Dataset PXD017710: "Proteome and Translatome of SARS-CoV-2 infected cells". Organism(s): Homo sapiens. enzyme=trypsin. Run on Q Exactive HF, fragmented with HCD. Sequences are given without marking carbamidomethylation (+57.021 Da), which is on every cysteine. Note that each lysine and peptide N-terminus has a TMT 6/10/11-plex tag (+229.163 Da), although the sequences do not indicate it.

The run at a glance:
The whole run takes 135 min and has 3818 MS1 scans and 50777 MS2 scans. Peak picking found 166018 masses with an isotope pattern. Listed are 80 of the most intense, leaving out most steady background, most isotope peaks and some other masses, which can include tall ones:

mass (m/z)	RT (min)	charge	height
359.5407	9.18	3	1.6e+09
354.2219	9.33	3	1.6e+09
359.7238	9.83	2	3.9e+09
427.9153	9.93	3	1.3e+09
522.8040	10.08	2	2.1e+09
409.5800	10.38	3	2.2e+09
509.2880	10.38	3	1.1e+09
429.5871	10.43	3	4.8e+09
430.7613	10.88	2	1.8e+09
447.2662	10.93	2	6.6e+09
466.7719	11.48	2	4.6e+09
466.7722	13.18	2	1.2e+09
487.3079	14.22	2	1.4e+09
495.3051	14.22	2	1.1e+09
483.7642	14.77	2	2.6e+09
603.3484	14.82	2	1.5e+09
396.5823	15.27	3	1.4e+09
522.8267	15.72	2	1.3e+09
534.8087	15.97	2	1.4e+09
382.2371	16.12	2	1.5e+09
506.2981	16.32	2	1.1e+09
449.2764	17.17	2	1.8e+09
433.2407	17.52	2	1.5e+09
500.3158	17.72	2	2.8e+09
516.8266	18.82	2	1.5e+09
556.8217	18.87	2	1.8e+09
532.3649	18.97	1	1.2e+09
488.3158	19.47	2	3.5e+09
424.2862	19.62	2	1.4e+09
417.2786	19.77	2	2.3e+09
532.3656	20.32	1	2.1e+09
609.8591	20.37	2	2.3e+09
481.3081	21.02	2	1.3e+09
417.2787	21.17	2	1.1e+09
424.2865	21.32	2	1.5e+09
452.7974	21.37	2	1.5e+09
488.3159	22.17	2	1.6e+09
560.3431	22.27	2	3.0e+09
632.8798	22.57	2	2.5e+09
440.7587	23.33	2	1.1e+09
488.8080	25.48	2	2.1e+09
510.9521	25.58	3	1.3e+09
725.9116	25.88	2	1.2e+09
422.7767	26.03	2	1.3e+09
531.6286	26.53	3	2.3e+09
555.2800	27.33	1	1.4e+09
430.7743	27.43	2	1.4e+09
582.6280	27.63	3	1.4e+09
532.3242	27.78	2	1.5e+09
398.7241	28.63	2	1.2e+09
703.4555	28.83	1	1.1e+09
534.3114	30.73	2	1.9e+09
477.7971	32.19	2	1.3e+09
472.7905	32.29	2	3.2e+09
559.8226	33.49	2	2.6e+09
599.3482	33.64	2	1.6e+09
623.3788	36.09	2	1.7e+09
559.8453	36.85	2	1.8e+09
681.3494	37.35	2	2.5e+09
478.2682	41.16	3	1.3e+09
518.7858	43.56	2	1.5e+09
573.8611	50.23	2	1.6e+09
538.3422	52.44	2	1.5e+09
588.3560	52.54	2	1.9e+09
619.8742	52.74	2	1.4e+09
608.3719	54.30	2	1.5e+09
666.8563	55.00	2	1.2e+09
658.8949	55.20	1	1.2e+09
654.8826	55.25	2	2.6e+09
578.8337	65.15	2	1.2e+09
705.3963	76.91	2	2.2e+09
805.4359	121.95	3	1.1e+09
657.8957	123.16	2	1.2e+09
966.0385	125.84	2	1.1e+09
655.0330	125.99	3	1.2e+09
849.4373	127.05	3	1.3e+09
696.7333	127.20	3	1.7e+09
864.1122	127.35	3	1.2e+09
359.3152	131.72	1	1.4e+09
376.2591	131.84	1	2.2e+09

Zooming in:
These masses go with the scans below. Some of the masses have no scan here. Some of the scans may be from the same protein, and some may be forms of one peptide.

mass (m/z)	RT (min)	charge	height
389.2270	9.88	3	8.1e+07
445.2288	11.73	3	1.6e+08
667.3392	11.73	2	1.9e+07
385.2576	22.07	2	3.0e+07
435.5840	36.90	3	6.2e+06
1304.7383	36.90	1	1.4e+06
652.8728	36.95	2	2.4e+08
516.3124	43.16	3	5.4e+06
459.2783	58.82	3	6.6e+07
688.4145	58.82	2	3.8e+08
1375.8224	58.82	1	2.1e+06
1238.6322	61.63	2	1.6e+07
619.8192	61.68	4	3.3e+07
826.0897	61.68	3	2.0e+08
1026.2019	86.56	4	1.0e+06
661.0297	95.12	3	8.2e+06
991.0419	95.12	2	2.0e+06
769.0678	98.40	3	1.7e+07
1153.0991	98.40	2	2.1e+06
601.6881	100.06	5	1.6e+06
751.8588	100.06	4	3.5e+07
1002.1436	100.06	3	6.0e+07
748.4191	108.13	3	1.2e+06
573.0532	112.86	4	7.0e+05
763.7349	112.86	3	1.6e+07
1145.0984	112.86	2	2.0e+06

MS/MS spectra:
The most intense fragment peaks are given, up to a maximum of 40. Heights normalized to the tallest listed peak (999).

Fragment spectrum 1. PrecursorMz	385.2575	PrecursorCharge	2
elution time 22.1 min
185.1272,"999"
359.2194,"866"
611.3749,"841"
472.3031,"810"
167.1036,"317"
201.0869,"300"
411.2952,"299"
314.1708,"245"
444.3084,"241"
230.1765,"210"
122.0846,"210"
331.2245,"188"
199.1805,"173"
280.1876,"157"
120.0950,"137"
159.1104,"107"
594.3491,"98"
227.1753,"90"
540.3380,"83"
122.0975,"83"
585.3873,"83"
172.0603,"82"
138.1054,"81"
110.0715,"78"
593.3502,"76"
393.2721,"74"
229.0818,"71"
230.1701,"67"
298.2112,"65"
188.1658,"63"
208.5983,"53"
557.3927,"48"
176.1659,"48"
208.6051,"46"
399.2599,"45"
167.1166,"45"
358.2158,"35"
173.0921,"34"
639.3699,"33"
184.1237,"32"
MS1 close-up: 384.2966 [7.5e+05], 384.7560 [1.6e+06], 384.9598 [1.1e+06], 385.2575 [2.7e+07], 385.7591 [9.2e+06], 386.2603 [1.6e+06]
Best candidate: no confident match

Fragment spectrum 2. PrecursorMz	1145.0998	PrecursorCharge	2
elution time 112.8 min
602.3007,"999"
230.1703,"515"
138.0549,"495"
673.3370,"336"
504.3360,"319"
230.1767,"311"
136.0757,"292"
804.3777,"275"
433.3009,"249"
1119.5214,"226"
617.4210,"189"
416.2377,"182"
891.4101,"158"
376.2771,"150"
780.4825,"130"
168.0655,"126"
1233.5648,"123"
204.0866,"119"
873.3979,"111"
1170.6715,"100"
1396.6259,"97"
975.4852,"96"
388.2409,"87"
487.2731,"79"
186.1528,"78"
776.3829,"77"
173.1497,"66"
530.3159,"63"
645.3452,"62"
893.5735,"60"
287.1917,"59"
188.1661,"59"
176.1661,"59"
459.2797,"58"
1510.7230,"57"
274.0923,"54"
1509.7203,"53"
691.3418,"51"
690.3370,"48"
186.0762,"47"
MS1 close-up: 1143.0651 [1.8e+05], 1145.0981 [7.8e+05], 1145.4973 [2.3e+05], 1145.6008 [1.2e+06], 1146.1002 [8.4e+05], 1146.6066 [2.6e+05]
Best candidate: GEADAMSLDGGYLYIAGK
How sure: confident
Source protein: Serotransferrin (TF, Q29443, Bos taurus), a common contaminant
Peaks accounted for: 136.0757 Imm-Y, 230.1703 tag ion, 287.1917 b1, 376.2771 y1, 388.2409 a2, 416.2377 b2, 433.3009 y2, 459.2797 a3, 487.2731 b3, 504.3360 y3, 602.3007 b4, 617.4210 y4, 645.3452 a5, 673.3370 b5, 776.3829 a6, 780.4825 y5, 804.3777 b6, 873.3979 b7-H2O, 891.4101 b7, 893.5735 y6, 1119.5214 b9, 1170.6715 y9, 1233.5648 b11, 1396.6259 b12, 1509.7203 b13, 1510.7230 b13 iso1

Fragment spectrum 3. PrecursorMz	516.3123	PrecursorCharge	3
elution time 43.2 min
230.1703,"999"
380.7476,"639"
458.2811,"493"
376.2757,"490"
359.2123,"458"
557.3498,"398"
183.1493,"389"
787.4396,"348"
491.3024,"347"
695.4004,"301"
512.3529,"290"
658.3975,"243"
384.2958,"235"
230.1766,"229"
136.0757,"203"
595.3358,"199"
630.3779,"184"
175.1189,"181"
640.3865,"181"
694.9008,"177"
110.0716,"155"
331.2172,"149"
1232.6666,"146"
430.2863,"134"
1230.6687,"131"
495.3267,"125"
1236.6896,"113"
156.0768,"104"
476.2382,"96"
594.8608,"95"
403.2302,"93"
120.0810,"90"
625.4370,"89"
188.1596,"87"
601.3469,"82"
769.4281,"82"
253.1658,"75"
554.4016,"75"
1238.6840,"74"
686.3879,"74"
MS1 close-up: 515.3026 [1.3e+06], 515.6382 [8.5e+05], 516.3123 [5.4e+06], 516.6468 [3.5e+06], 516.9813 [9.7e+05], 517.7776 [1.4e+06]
Best candidate: EVVTEIRDK
How sure: confident
Source protein: RNA-binding protein NOB1 (NOB1, Q9ULX3)
Peaks accounted for: 230.1703 tag ion, 331.2172 a1, 359.2123 b1, 376.2757 y1, 380.7476 y4²⁺, 430.2863 a2, 458.2811 b2, 491.3024 y2, 557.3498 b3, 594.8608 y8²⁺, 630.3779 y3-NH3, 640.3865 b4-H2O, 658.3975 b4, 769.4281 b5-H2O, 787.4396 b5

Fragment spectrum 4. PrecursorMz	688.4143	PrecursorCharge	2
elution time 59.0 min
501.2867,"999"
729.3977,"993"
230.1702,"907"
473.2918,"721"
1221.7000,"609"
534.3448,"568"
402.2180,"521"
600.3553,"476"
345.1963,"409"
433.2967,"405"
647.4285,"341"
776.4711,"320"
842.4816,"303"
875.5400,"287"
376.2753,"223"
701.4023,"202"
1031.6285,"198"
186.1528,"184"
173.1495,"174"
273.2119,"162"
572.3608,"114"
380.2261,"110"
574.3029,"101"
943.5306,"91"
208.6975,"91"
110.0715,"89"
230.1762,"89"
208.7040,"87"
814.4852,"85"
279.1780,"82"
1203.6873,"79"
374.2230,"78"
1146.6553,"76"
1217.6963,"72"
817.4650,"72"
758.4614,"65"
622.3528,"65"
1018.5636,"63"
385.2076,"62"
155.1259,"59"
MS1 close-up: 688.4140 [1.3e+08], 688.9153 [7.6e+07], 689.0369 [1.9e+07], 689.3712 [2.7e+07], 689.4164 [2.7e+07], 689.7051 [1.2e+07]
Best candidate: DGVVEITGK
How sure: confident
Source protein: Heat shock protein beta-1 (HSPB1, P04792)
Peaks accounted for: 230.1702 tag ion, 345.1963 b1, 374.2230 a2, 376.2753 y1, 380.2261 y5-NH3²⁺, 385.2076 internal GVVE, 402.2180 b2, 433.2967 y2, 473.2918 a3, 501.2867 b3, 534.3448 y3, 572.3608 a4, 600.3553 b4, 647.4285 y4, 701.4023 a5, 729.3977 b5, 758.4614 y5-H2O, 776.4711 y5, 814.4852 a6, 842.4816 b6, 875.5400 y6, 943.5306 b7, 1031.6285 y8

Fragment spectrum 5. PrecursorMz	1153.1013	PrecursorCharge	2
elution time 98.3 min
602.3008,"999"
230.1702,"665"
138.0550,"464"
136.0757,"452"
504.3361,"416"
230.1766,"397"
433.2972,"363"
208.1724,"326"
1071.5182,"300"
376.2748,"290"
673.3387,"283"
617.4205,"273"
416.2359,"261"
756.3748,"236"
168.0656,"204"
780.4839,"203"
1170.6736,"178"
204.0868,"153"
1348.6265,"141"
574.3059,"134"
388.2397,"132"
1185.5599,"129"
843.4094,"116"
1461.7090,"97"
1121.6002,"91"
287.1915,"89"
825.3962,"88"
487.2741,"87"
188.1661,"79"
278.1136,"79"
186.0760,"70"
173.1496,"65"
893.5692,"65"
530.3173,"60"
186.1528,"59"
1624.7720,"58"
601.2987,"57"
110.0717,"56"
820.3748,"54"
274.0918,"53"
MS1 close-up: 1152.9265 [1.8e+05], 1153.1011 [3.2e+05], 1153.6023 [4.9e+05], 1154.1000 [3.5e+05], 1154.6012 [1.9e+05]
Relative to scan 2, this peptide measures about 16.00 Da heavier. Shared peaks include scan 2's b5, y1, y2, y3, y4, y5, y6 and y9. Shifted by that mass: scan 2's b6 to 820.3748.
Best candidate: GEADAM[+15.9949]SLDGGYLYIAGK
How sure: probable
Source protein: Serotransferrin (TF, Q29443, Bos taurus), a common contaminant
Peaks accounted for: 136.0757 Imm-Y, 230.1702 tag ion, 278.1136 internal GGY, 287.1915 b1, 376.2748 y1, 388.2397 a2, 416.2359 b2, 433.2972 y2, 487.2741 b3, 504.3361 y3, 574.3059 a4, 602.3008 b4, 617.4205 y4, 673.3387 b5, 756.3748 b6-CH4SO, 780.4839 y5, 820.3748 b6, 843.4094 b7-CH4SO, 893.5692 y6, 1071.5182 b9-CH4SO, 1170.6736 y9, 1185.5599 b11-CH4SO, 1348.6265 b12-CH4SO, 1461.7090 b13-CH4SO, 1624.7720 b14-CH4SO

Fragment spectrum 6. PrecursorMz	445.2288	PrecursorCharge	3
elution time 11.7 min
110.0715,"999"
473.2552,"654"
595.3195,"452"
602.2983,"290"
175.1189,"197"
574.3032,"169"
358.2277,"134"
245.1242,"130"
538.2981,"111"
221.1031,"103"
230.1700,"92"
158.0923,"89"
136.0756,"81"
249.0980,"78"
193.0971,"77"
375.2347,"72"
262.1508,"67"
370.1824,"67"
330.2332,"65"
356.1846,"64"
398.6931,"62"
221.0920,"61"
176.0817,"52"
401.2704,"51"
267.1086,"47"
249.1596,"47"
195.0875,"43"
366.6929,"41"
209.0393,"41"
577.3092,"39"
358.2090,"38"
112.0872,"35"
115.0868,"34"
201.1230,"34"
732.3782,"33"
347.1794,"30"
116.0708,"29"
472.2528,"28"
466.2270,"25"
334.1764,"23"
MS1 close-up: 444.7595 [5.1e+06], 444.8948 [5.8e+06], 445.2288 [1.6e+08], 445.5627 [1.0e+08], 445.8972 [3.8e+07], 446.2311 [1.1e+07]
Best candidate: QDEHGYISR
How sure: confident
Source protein: Heat shock protein beta-1 (HSPB1, P04792)
Peaks accounted for: 110.0715 Imm-H, 112.0872 Imm-R-NH3, 136.0756 Imm-Y, 158.0923 y1-NH3, 175.1189 y1, 193.0971 internal GY-CO, 195.0875 internal HG, 201.1230 internal IS, 221.0920 internal GY, 230.1700 tag ion, 245.1242 y2-NH3, 249.0980 internal EH-H2O, 262.1508 y2, 267.1086 internal EH, 330.2332 a1, 334.1764 internal GYI, 358.2090 y3-NH3, 358.2277 b1, 366.6929 y6²⁺, 370.1824 b4²⁺, 375.2347 y3, 398.6931 b5²⁺, 473.2552 b2, 538.2981 y4, 574.3032 a3, 577.3092 y5-H2O, 595.3195 y5, 602.2983 b3, 732.3782 y6

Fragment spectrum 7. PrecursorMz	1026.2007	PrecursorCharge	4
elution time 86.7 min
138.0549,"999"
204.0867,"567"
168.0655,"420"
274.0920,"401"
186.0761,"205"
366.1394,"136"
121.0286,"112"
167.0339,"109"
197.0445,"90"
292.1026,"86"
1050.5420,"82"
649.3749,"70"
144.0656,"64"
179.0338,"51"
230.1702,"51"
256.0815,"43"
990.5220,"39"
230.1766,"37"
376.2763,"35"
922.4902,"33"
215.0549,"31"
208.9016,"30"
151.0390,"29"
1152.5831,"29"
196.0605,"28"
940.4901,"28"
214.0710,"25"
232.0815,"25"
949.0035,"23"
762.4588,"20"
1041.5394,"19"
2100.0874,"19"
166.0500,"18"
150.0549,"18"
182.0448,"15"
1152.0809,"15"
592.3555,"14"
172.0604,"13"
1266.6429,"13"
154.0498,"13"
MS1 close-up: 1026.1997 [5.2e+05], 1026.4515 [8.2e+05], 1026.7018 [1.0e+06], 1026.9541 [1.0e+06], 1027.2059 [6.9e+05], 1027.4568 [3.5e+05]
Best candidate: N[+2204.7724]SSLCALCIGSEK
How sure: probable
Source protein: Serotransferrin (TF, Q29443, Bos taurus), a common contaminant
Peaks accounted for: 138.0549 HexNAc fragment, 144.0656 HexNAc fragment, 168.0655 HexNAc-2H2O, 186.0761 HexNAc-H2O, 204.0867 HexNAc, 230.1702 tag ion, 274.0920 NeuAc-H2O, 292.1026 NeuAc, 366.1394 HexHexNAc, 376.2763 y1, 592.3555 y3, 649.3749 y4, 762.4588 y5, 922.4902 y6, 949.0035 Y0²⁺, 1050.5420 Y1²⁺, 1152.0809 Y2²⁺, 1152.5831 Y2²⁺ iso1, 1266.6429 y9, 2100.0874 Y1

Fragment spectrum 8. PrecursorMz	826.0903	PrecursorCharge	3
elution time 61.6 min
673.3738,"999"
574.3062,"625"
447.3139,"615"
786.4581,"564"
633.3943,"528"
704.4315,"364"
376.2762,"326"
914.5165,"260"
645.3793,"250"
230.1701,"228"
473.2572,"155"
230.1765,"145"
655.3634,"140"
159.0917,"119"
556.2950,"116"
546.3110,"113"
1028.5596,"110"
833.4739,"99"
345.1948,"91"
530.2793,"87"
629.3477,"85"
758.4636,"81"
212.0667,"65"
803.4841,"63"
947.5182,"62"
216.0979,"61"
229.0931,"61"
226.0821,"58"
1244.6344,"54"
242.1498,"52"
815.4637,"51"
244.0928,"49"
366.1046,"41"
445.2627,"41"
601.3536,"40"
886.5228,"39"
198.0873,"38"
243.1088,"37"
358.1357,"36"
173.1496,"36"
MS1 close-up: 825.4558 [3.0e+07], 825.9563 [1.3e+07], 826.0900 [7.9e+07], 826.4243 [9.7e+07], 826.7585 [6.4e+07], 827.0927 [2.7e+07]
Best candidate: DQTVIQNTDGNNNEAWAK
How sure: confident
Source protein: Serotransferrin (TF, Q29443, Bos taurus), a common contaminant
Peaks accounted for: 159.0917 Imm-W, 198.0873 internal NT-H2O, 216.0979 internal NT, 226.0821 internal NE-H2O, 229.0931 internal NN, 230.1701 tag ion, 242.1498 internal IQ, 243.1088 internal QN, 244.0928 internal NE, 345.1948 b1, 358.1357 internal NNE, 376.2762 y1, 445.2627 a2, 447.3139 y2, 473.2572 b2, 546.3110 a3, 556.2950 b3-H2O, 574.3062 b3, 633.3943 y3, 645.3793 a4, 655.3634 b4-H2O, 673.3738 b4, 704.4315 y4, 758.4636 a5, 786.4581 b5, 815.4637 y5-H2O, 833.4739 y5, 886.5228 a6, 914.5165 b6, 947.5182 y6, 1028.5596 b7, 1244.6344 b9

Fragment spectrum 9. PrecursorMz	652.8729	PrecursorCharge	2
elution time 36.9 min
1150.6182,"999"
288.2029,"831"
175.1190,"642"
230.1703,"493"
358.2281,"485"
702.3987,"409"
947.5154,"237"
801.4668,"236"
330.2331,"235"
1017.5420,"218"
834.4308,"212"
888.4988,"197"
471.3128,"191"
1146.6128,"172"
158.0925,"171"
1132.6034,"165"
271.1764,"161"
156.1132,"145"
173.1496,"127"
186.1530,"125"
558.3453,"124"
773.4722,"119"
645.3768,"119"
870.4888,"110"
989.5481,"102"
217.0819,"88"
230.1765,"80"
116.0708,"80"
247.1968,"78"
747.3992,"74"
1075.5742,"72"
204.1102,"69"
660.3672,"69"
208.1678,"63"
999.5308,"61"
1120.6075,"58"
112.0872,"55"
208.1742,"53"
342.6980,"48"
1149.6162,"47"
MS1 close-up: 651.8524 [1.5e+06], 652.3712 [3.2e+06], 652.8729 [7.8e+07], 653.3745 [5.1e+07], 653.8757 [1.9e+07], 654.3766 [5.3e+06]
Best candidate: QLSSGVSEIR
How sure: confident
Source protein: Heat shock protein beta-1 (HSPB1, P04792)
Peaks accounted for: 112.0872 Imm-R-NH3, 158.0925 y1-NH3, 175.1190 y1, 217.0819 internal SE, 230.1703 tag ion, 271.1764 y2-NH3, 288.2029 y2, 330.2331 a1, 358.2281 b1, 471.3128 b2, 558.3453 b3, 645.3768 b4, 660.3672 y6, 702.3987 b5, 747.3992 y7, 773.4722 a6, 801.4668 b6, 834.4308 y8, 870.4888 b7-H2O, 888.4988 b7, 947.5154 y9, 989.5481 a8, 999.5308 b8-H2O, 1017.5420 b8

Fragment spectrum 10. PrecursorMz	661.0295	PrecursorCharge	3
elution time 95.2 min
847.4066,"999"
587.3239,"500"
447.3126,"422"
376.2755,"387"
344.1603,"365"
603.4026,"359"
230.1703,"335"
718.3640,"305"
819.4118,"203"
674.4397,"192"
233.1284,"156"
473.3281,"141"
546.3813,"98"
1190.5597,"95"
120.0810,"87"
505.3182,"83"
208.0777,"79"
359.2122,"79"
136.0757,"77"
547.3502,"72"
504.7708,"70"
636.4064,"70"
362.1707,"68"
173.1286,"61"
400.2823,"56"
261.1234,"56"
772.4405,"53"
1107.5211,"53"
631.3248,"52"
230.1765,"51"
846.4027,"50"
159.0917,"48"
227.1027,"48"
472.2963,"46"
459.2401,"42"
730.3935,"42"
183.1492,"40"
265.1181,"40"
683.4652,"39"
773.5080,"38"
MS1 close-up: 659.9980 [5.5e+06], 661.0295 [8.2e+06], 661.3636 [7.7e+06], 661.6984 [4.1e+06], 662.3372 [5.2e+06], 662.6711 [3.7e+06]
Best candidate: ELDMEPYTVAGVAK
How sure: confident
Source protein: Ubiquitin carboxyl-terminal hydrolase 9X (USP9X, Q93008)
Peaks accounted for: 136.0757 Imm-Y, 227.1027 internal EP, 230.1703 tag ion, 233.1284 internal PY-CO, 261.1234 internal PY, 265.1181 internal YT, 344.1603 internal PYT-H2O, 359.2122 b1, 362.1707 internal PYT, 376.2755 y1, 447.3126 y2, 472.2963 b2, 546.3813 y3, 587.3239 b3, 603.4026 y4, 674.4397 y5, 718.3640 b4, 773.5080 y6, 819.4118 a5, 847.4066 b5, 1107.5211 b7, 1190.5597 b8-H2O

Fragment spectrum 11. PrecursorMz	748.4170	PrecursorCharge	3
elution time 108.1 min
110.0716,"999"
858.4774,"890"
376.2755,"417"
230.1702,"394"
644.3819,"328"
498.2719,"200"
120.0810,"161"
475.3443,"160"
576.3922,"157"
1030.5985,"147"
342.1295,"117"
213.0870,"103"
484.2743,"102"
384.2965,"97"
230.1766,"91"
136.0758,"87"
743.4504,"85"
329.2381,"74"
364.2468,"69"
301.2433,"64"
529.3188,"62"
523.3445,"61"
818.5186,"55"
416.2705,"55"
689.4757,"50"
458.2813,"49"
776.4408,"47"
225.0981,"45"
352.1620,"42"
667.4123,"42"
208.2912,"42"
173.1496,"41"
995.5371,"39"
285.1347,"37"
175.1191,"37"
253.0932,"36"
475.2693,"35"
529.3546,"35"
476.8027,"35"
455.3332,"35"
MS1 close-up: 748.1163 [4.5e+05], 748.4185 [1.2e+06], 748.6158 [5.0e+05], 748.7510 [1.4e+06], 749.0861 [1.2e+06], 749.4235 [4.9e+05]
Best candidate: VSLDVN[+0.9840]HFAPDELTVK
How sure: confident
Source protein: Heat shock protein beta-1 (HSPB1, P04792)
Peaks accounted for: 110.0716 Imm-H, 120.0810 Imm-F, 213.0870 internal PD, 225.0981 internal N[+0.9840]H-CO, 230.1702 tag ion, 253.0932 internal N[+0.9840]H, 285.1347 internal HF, 301.2433 a1, 329.2381 b1, 342.1295 internal PDE, 352.1620 internal VN[+0.9840]H, 376.2755 y1, 416.2705 b2, 475.3443 y2, 498.2719 b7²⁺, 529.3546 b3, 576.3922 y3, 644.3819 b4, 689.4757 y4, 743.4504 b5, 818.5186 y5, 858.4774 b6, 995.5371 b7, 1030.5985 y7

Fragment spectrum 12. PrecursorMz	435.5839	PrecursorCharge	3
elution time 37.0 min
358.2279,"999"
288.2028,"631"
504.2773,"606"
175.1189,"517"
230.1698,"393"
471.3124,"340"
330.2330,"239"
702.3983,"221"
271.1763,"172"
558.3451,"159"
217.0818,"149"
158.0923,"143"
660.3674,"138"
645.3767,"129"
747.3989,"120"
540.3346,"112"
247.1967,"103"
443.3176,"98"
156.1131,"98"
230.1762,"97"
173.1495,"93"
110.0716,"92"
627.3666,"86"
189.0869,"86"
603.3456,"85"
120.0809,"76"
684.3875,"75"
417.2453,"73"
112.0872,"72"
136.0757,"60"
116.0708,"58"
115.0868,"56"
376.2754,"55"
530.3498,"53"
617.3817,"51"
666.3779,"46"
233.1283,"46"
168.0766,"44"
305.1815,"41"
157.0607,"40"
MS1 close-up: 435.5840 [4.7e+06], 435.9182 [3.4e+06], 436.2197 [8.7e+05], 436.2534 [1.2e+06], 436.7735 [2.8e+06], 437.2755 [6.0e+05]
Same neutral mass as scan 9, at another charge and at about the same time. Recurring here: that scan's b2, b3, b4, b5, y1, y2, y6 and y7.
Best candidate: QLSSGVSEIR
How sure: confident
Source protein: Heat shock protein beta-1 (HSPB1, P04792)
Peaks accounted for: 112.0872 Imm-R-NH3, 158.0923 y1-NH3, 175.1189 y1, 189.0869 internal SE-CO, 217.0818 internal SE, 230.1698 tag ion, 271.1763 y2-NH3, 288.2028 y2, 330.2330 a1, 358.2279 b1, 417.2453 y3, 443.3176 a2, 471.3124 b2, 504.2773 y4, 530.3498 a3, 540.3346 b3-H2O, 558.3451 b3, 603.3456 y5, 617.3817 a4, 627.3666 b4-H2O, 645.3767 b4, 660.3674 y6, 684.3875 b5-H2O, 702.3983 b5, 747.3989 y7

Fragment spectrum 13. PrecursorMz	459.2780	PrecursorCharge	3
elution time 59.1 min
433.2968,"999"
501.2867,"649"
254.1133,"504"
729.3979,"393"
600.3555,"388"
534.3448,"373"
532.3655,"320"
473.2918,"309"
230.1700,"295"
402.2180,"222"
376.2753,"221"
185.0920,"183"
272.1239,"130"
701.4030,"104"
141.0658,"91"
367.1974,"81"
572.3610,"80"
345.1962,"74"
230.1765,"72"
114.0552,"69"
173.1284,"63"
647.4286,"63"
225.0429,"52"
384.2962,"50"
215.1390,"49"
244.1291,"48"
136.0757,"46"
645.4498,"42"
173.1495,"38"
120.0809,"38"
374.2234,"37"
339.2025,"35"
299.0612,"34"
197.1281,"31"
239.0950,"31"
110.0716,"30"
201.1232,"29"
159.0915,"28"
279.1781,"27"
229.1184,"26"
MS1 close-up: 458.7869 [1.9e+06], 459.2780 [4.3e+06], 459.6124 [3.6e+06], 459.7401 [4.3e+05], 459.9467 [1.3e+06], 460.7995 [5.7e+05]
The same neutral mass as scan 4, at another charge and at about the same time. Recurring here: that scan's b2, b3, b4, b5, y1, y2, y3 and y4.
Best candidate: DGVVEITGK
How sure: confident
Source protein: Heat shock protein beta-1 (HSPB1, P04792)
Peaks accounted for: 197.1281 internal IT-H2O, 201.1232 internal VE-CO, 215.1390 internal IT, 229.1184 internal VE, 230.1700 tag ion, 345.1962 b1, 374.2234 a2, 376.2753 y1, 402.2180 b2, 433.2968 y2, 473.2918 a3, 501.2867 b3, 534.3448 y3, 572.3610 a4, 600.3555 b4, 647.4286 y4, 701.4030 a5, 729.3979 b5

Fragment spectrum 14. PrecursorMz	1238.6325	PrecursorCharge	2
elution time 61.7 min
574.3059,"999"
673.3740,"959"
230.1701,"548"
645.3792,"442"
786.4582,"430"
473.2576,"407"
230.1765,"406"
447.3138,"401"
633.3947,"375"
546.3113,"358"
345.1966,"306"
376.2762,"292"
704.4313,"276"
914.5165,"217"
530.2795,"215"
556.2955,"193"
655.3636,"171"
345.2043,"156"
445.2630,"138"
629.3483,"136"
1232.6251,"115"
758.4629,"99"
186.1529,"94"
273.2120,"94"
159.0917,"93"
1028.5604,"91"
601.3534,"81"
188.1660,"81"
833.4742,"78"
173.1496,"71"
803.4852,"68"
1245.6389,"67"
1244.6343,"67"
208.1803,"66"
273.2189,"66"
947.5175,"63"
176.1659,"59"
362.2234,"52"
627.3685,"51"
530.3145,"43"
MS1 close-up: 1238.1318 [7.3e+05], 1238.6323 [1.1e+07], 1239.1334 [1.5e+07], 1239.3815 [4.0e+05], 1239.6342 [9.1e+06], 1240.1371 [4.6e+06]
The same neutral mass as scan 8, at another charge and at about the same time. Shared peaks include that scan's b7, b9, y1, y2, y3, y4, y5 and y6.
Best candidate: DQTVIQNTDGNNNEAWAK
How sure: confident
Source protein: Serotransferrin (TF, Q29443, Bos taurus), a common contaminant
Peaks accounted for: 159.0917 Imm-W, 230.1701 tag ion, 345.1966 b1, 376.2762 y1, 445.2630 a2, 447.3138 y2, 473.2576 b2, 546.3113 a3, 556.2955 b3-H2O, 574.3059 b3, 633.3947 y3, 645.3792 a4, 655.3636 b4-H2O, 673.3740 b4, 704.4313 y4, 758.4629 a5, 786.4582 b5, 833.4742 y5, 914.5165 b6, 947.5175 y6, 1028.5604 b7, 1232.6251 y9, 1244.6343 b9, 1245.6389 b9 iso1

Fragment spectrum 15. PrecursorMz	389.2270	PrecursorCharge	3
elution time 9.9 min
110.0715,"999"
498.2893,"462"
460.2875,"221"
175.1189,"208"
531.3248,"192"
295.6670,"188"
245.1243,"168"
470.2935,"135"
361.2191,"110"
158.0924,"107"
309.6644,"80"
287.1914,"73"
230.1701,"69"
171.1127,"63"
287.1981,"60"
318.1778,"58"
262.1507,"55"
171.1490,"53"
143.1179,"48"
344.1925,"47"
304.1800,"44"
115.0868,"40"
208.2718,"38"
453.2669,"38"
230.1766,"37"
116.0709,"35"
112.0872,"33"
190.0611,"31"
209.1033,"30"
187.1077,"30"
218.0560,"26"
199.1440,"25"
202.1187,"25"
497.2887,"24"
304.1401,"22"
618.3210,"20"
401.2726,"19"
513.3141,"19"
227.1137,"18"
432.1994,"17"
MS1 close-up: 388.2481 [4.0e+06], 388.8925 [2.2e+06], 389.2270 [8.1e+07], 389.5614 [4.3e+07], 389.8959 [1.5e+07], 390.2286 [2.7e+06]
Best candidate: GPNHAVVSR
How sure: confident
Source protein: Serotransferrin (TF, Q29443, Bos taurus), a common contaminant
Peaks accounted for: 110.0715 Imm-H, 112.0872 Imm-R-NH3, 143.1179 internal AV-CO, 158.0924 y1-NH3, 171.1127 internal AV, 171.1490 internal VV-CO, 175.1189 y1, 187.1077 internal VS, 199.1440 internal VV, 209.1033 internal HA, 230.1701 tag ion, 245.1243 y2-NH3, 262.1507 y2, 287.1914 b1, 309.6644 b4-NH3²⁺, 318.1778 b4²⁺, 344.1925 y3-NH3, 361.2191 y3, 460.2875 y4, 470.2935 a3, 498.2893 b3, 513.3141 y5-H2O, 531.3248 y5, 618.3210 b4-NH3

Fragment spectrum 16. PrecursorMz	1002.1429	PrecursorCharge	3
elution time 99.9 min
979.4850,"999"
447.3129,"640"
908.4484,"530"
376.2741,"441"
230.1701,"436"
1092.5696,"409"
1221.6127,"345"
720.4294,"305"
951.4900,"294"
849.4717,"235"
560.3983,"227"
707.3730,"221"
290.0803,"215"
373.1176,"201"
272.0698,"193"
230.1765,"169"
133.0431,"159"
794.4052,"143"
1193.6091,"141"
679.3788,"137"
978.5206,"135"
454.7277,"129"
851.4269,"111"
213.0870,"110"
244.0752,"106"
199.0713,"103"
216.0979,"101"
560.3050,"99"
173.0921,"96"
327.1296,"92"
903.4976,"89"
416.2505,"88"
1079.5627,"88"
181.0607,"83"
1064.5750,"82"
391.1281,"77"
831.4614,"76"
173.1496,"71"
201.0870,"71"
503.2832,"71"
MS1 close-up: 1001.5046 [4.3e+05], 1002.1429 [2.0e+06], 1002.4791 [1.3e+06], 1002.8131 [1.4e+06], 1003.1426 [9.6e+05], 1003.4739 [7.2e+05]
Best candidate: WSGFSGGAIECETAENTEECIAK
How sure: confident
Source protein: Serotransferrin (TF, Q29443, Bos taurus), a common contaminant
Peaks accounted for: 133.0431 Imm-C(cam), 173.0921 internal TA, 201.0870 internal AE, 216.0979 internal NT, 230.1701 tag ion, 272.0698 internal EC-H2O, 290.0803 internal EC, 373.1176 internal CET-H2O, 376.2741 y1, 391.1281 internal CET, 416.2505 b1, 447.3129 y2, 503.2832 b2, 560.3050 b3, 560.3983 y3, 679.3788 a4, 707.3730 b4, 720.4294 y4, 794.4052 b5, 831.4614 y5-H2O, 849.4717 y5, 851.4269 b6, 908.4484 b7, 951.4900 a8, 978.5206 y6, 979.4850 b8, 1064.5750 a9, 1079.5627 y7, 1092.5696 b9, 1193.6091 y8, 1221.6127 b10

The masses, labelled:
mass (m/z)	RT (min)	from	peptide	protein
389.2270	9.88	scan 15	GPNHAVVSR	TF of Bos taurus, a contaminant
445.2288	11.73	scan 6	QDEHGYISR	HSPB1
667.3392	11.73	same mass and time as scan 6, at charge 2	QDEHGYISR	HSPB1
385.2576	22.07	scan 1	unassigned	-
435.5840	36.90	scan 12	QLSSGVSEIR	HSPB1
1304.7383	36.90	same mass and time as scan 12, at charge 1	QLSSGVSEIR	HSPB1
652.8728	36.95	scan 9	QLSSGVSEIR	HSPB1
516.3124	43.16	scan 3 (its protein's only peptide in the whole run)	EVVTEIRDK	NOB1 (rests on one peptide)
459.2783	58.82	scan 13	DGVVEITGK	HSPB1
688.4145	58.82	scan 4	DGVVEITGK	HSPB1
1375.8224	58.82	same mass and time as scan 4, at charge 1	DGVVEITGK	HSPB1
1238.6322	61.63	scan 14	DQTVIQNTDGNNNEAWAK	TF of Bos taurus, a contaminant
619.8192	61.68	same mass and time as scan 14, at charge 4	DQTVIQNTDGNNNEAWAK	TF of Bos taurus, a contaminant
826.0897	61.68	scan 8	DQTVIQNTDGNNNEAWAK	TF of Bos taurus, a contaminant
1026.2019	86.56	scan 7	N[+2204.7724]SSLCALCIGSEK	TF of Bos taurus, a contaminant
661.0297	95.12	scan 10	ELDMEPYTVAGVAK	USP9X
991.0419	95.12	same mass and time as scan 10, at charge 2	ELDMEPYTVAGVAK	USP9X
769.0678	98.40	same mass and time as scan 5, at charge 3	GEADAM[+15.9949]SLDGGYLYIAGK	TF of Bos taurus, a contaminant
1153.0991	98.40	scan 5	GEADAM[+15.9949]SLDGGYLYIAGK	TF of Bos taurus, a contaminant
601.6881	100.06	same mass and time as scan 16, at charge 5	WSGFSGGAIECETAENTEECIAK	TF of Bos taurus, a contaminant
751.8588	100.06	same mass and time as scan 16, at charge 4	WSGFSGGAIECETAENTEECIAK	TF of Bos taurus, a contaminant
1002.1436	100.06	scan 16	WSGFSGGAIECETAENTEECIAK	TF of Bos taurus, a contaminant
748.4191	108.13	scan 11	VSLDVN[+0.9840]HFAPDELTVK	HSPB1
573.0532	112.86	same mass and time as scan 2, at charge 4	GEADAMSLDGGYLYIAGK	TF of Bos taurus, a contaminant
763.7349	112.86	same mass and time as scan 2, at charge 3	GEADAMSLDGGYLYIAGK	TF of Bos taurus, a contaminant
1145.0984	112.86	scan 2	GEADAMSLDGGYLYIAGK	TF of Bos taurus, a contaminant

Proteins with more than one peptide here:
- Scans 2, 5, 7, 8, 14, 15 and 16: 5 peptides of Serotransferrin (TF, Q29443, Bos taurus), a common contaminant. These scans cover residues 380-402, 406-423, 514-526, 561-578 and 608-616 of its 704 residues.
- Scans 4, 6, 9, 11, 12 and 13: 4 peptides of Heat shock protein beta-1 (HSPB1, P04792). These scans cover residues 80-89, 97-112, 115-123 and 128-136 of its 205 residues.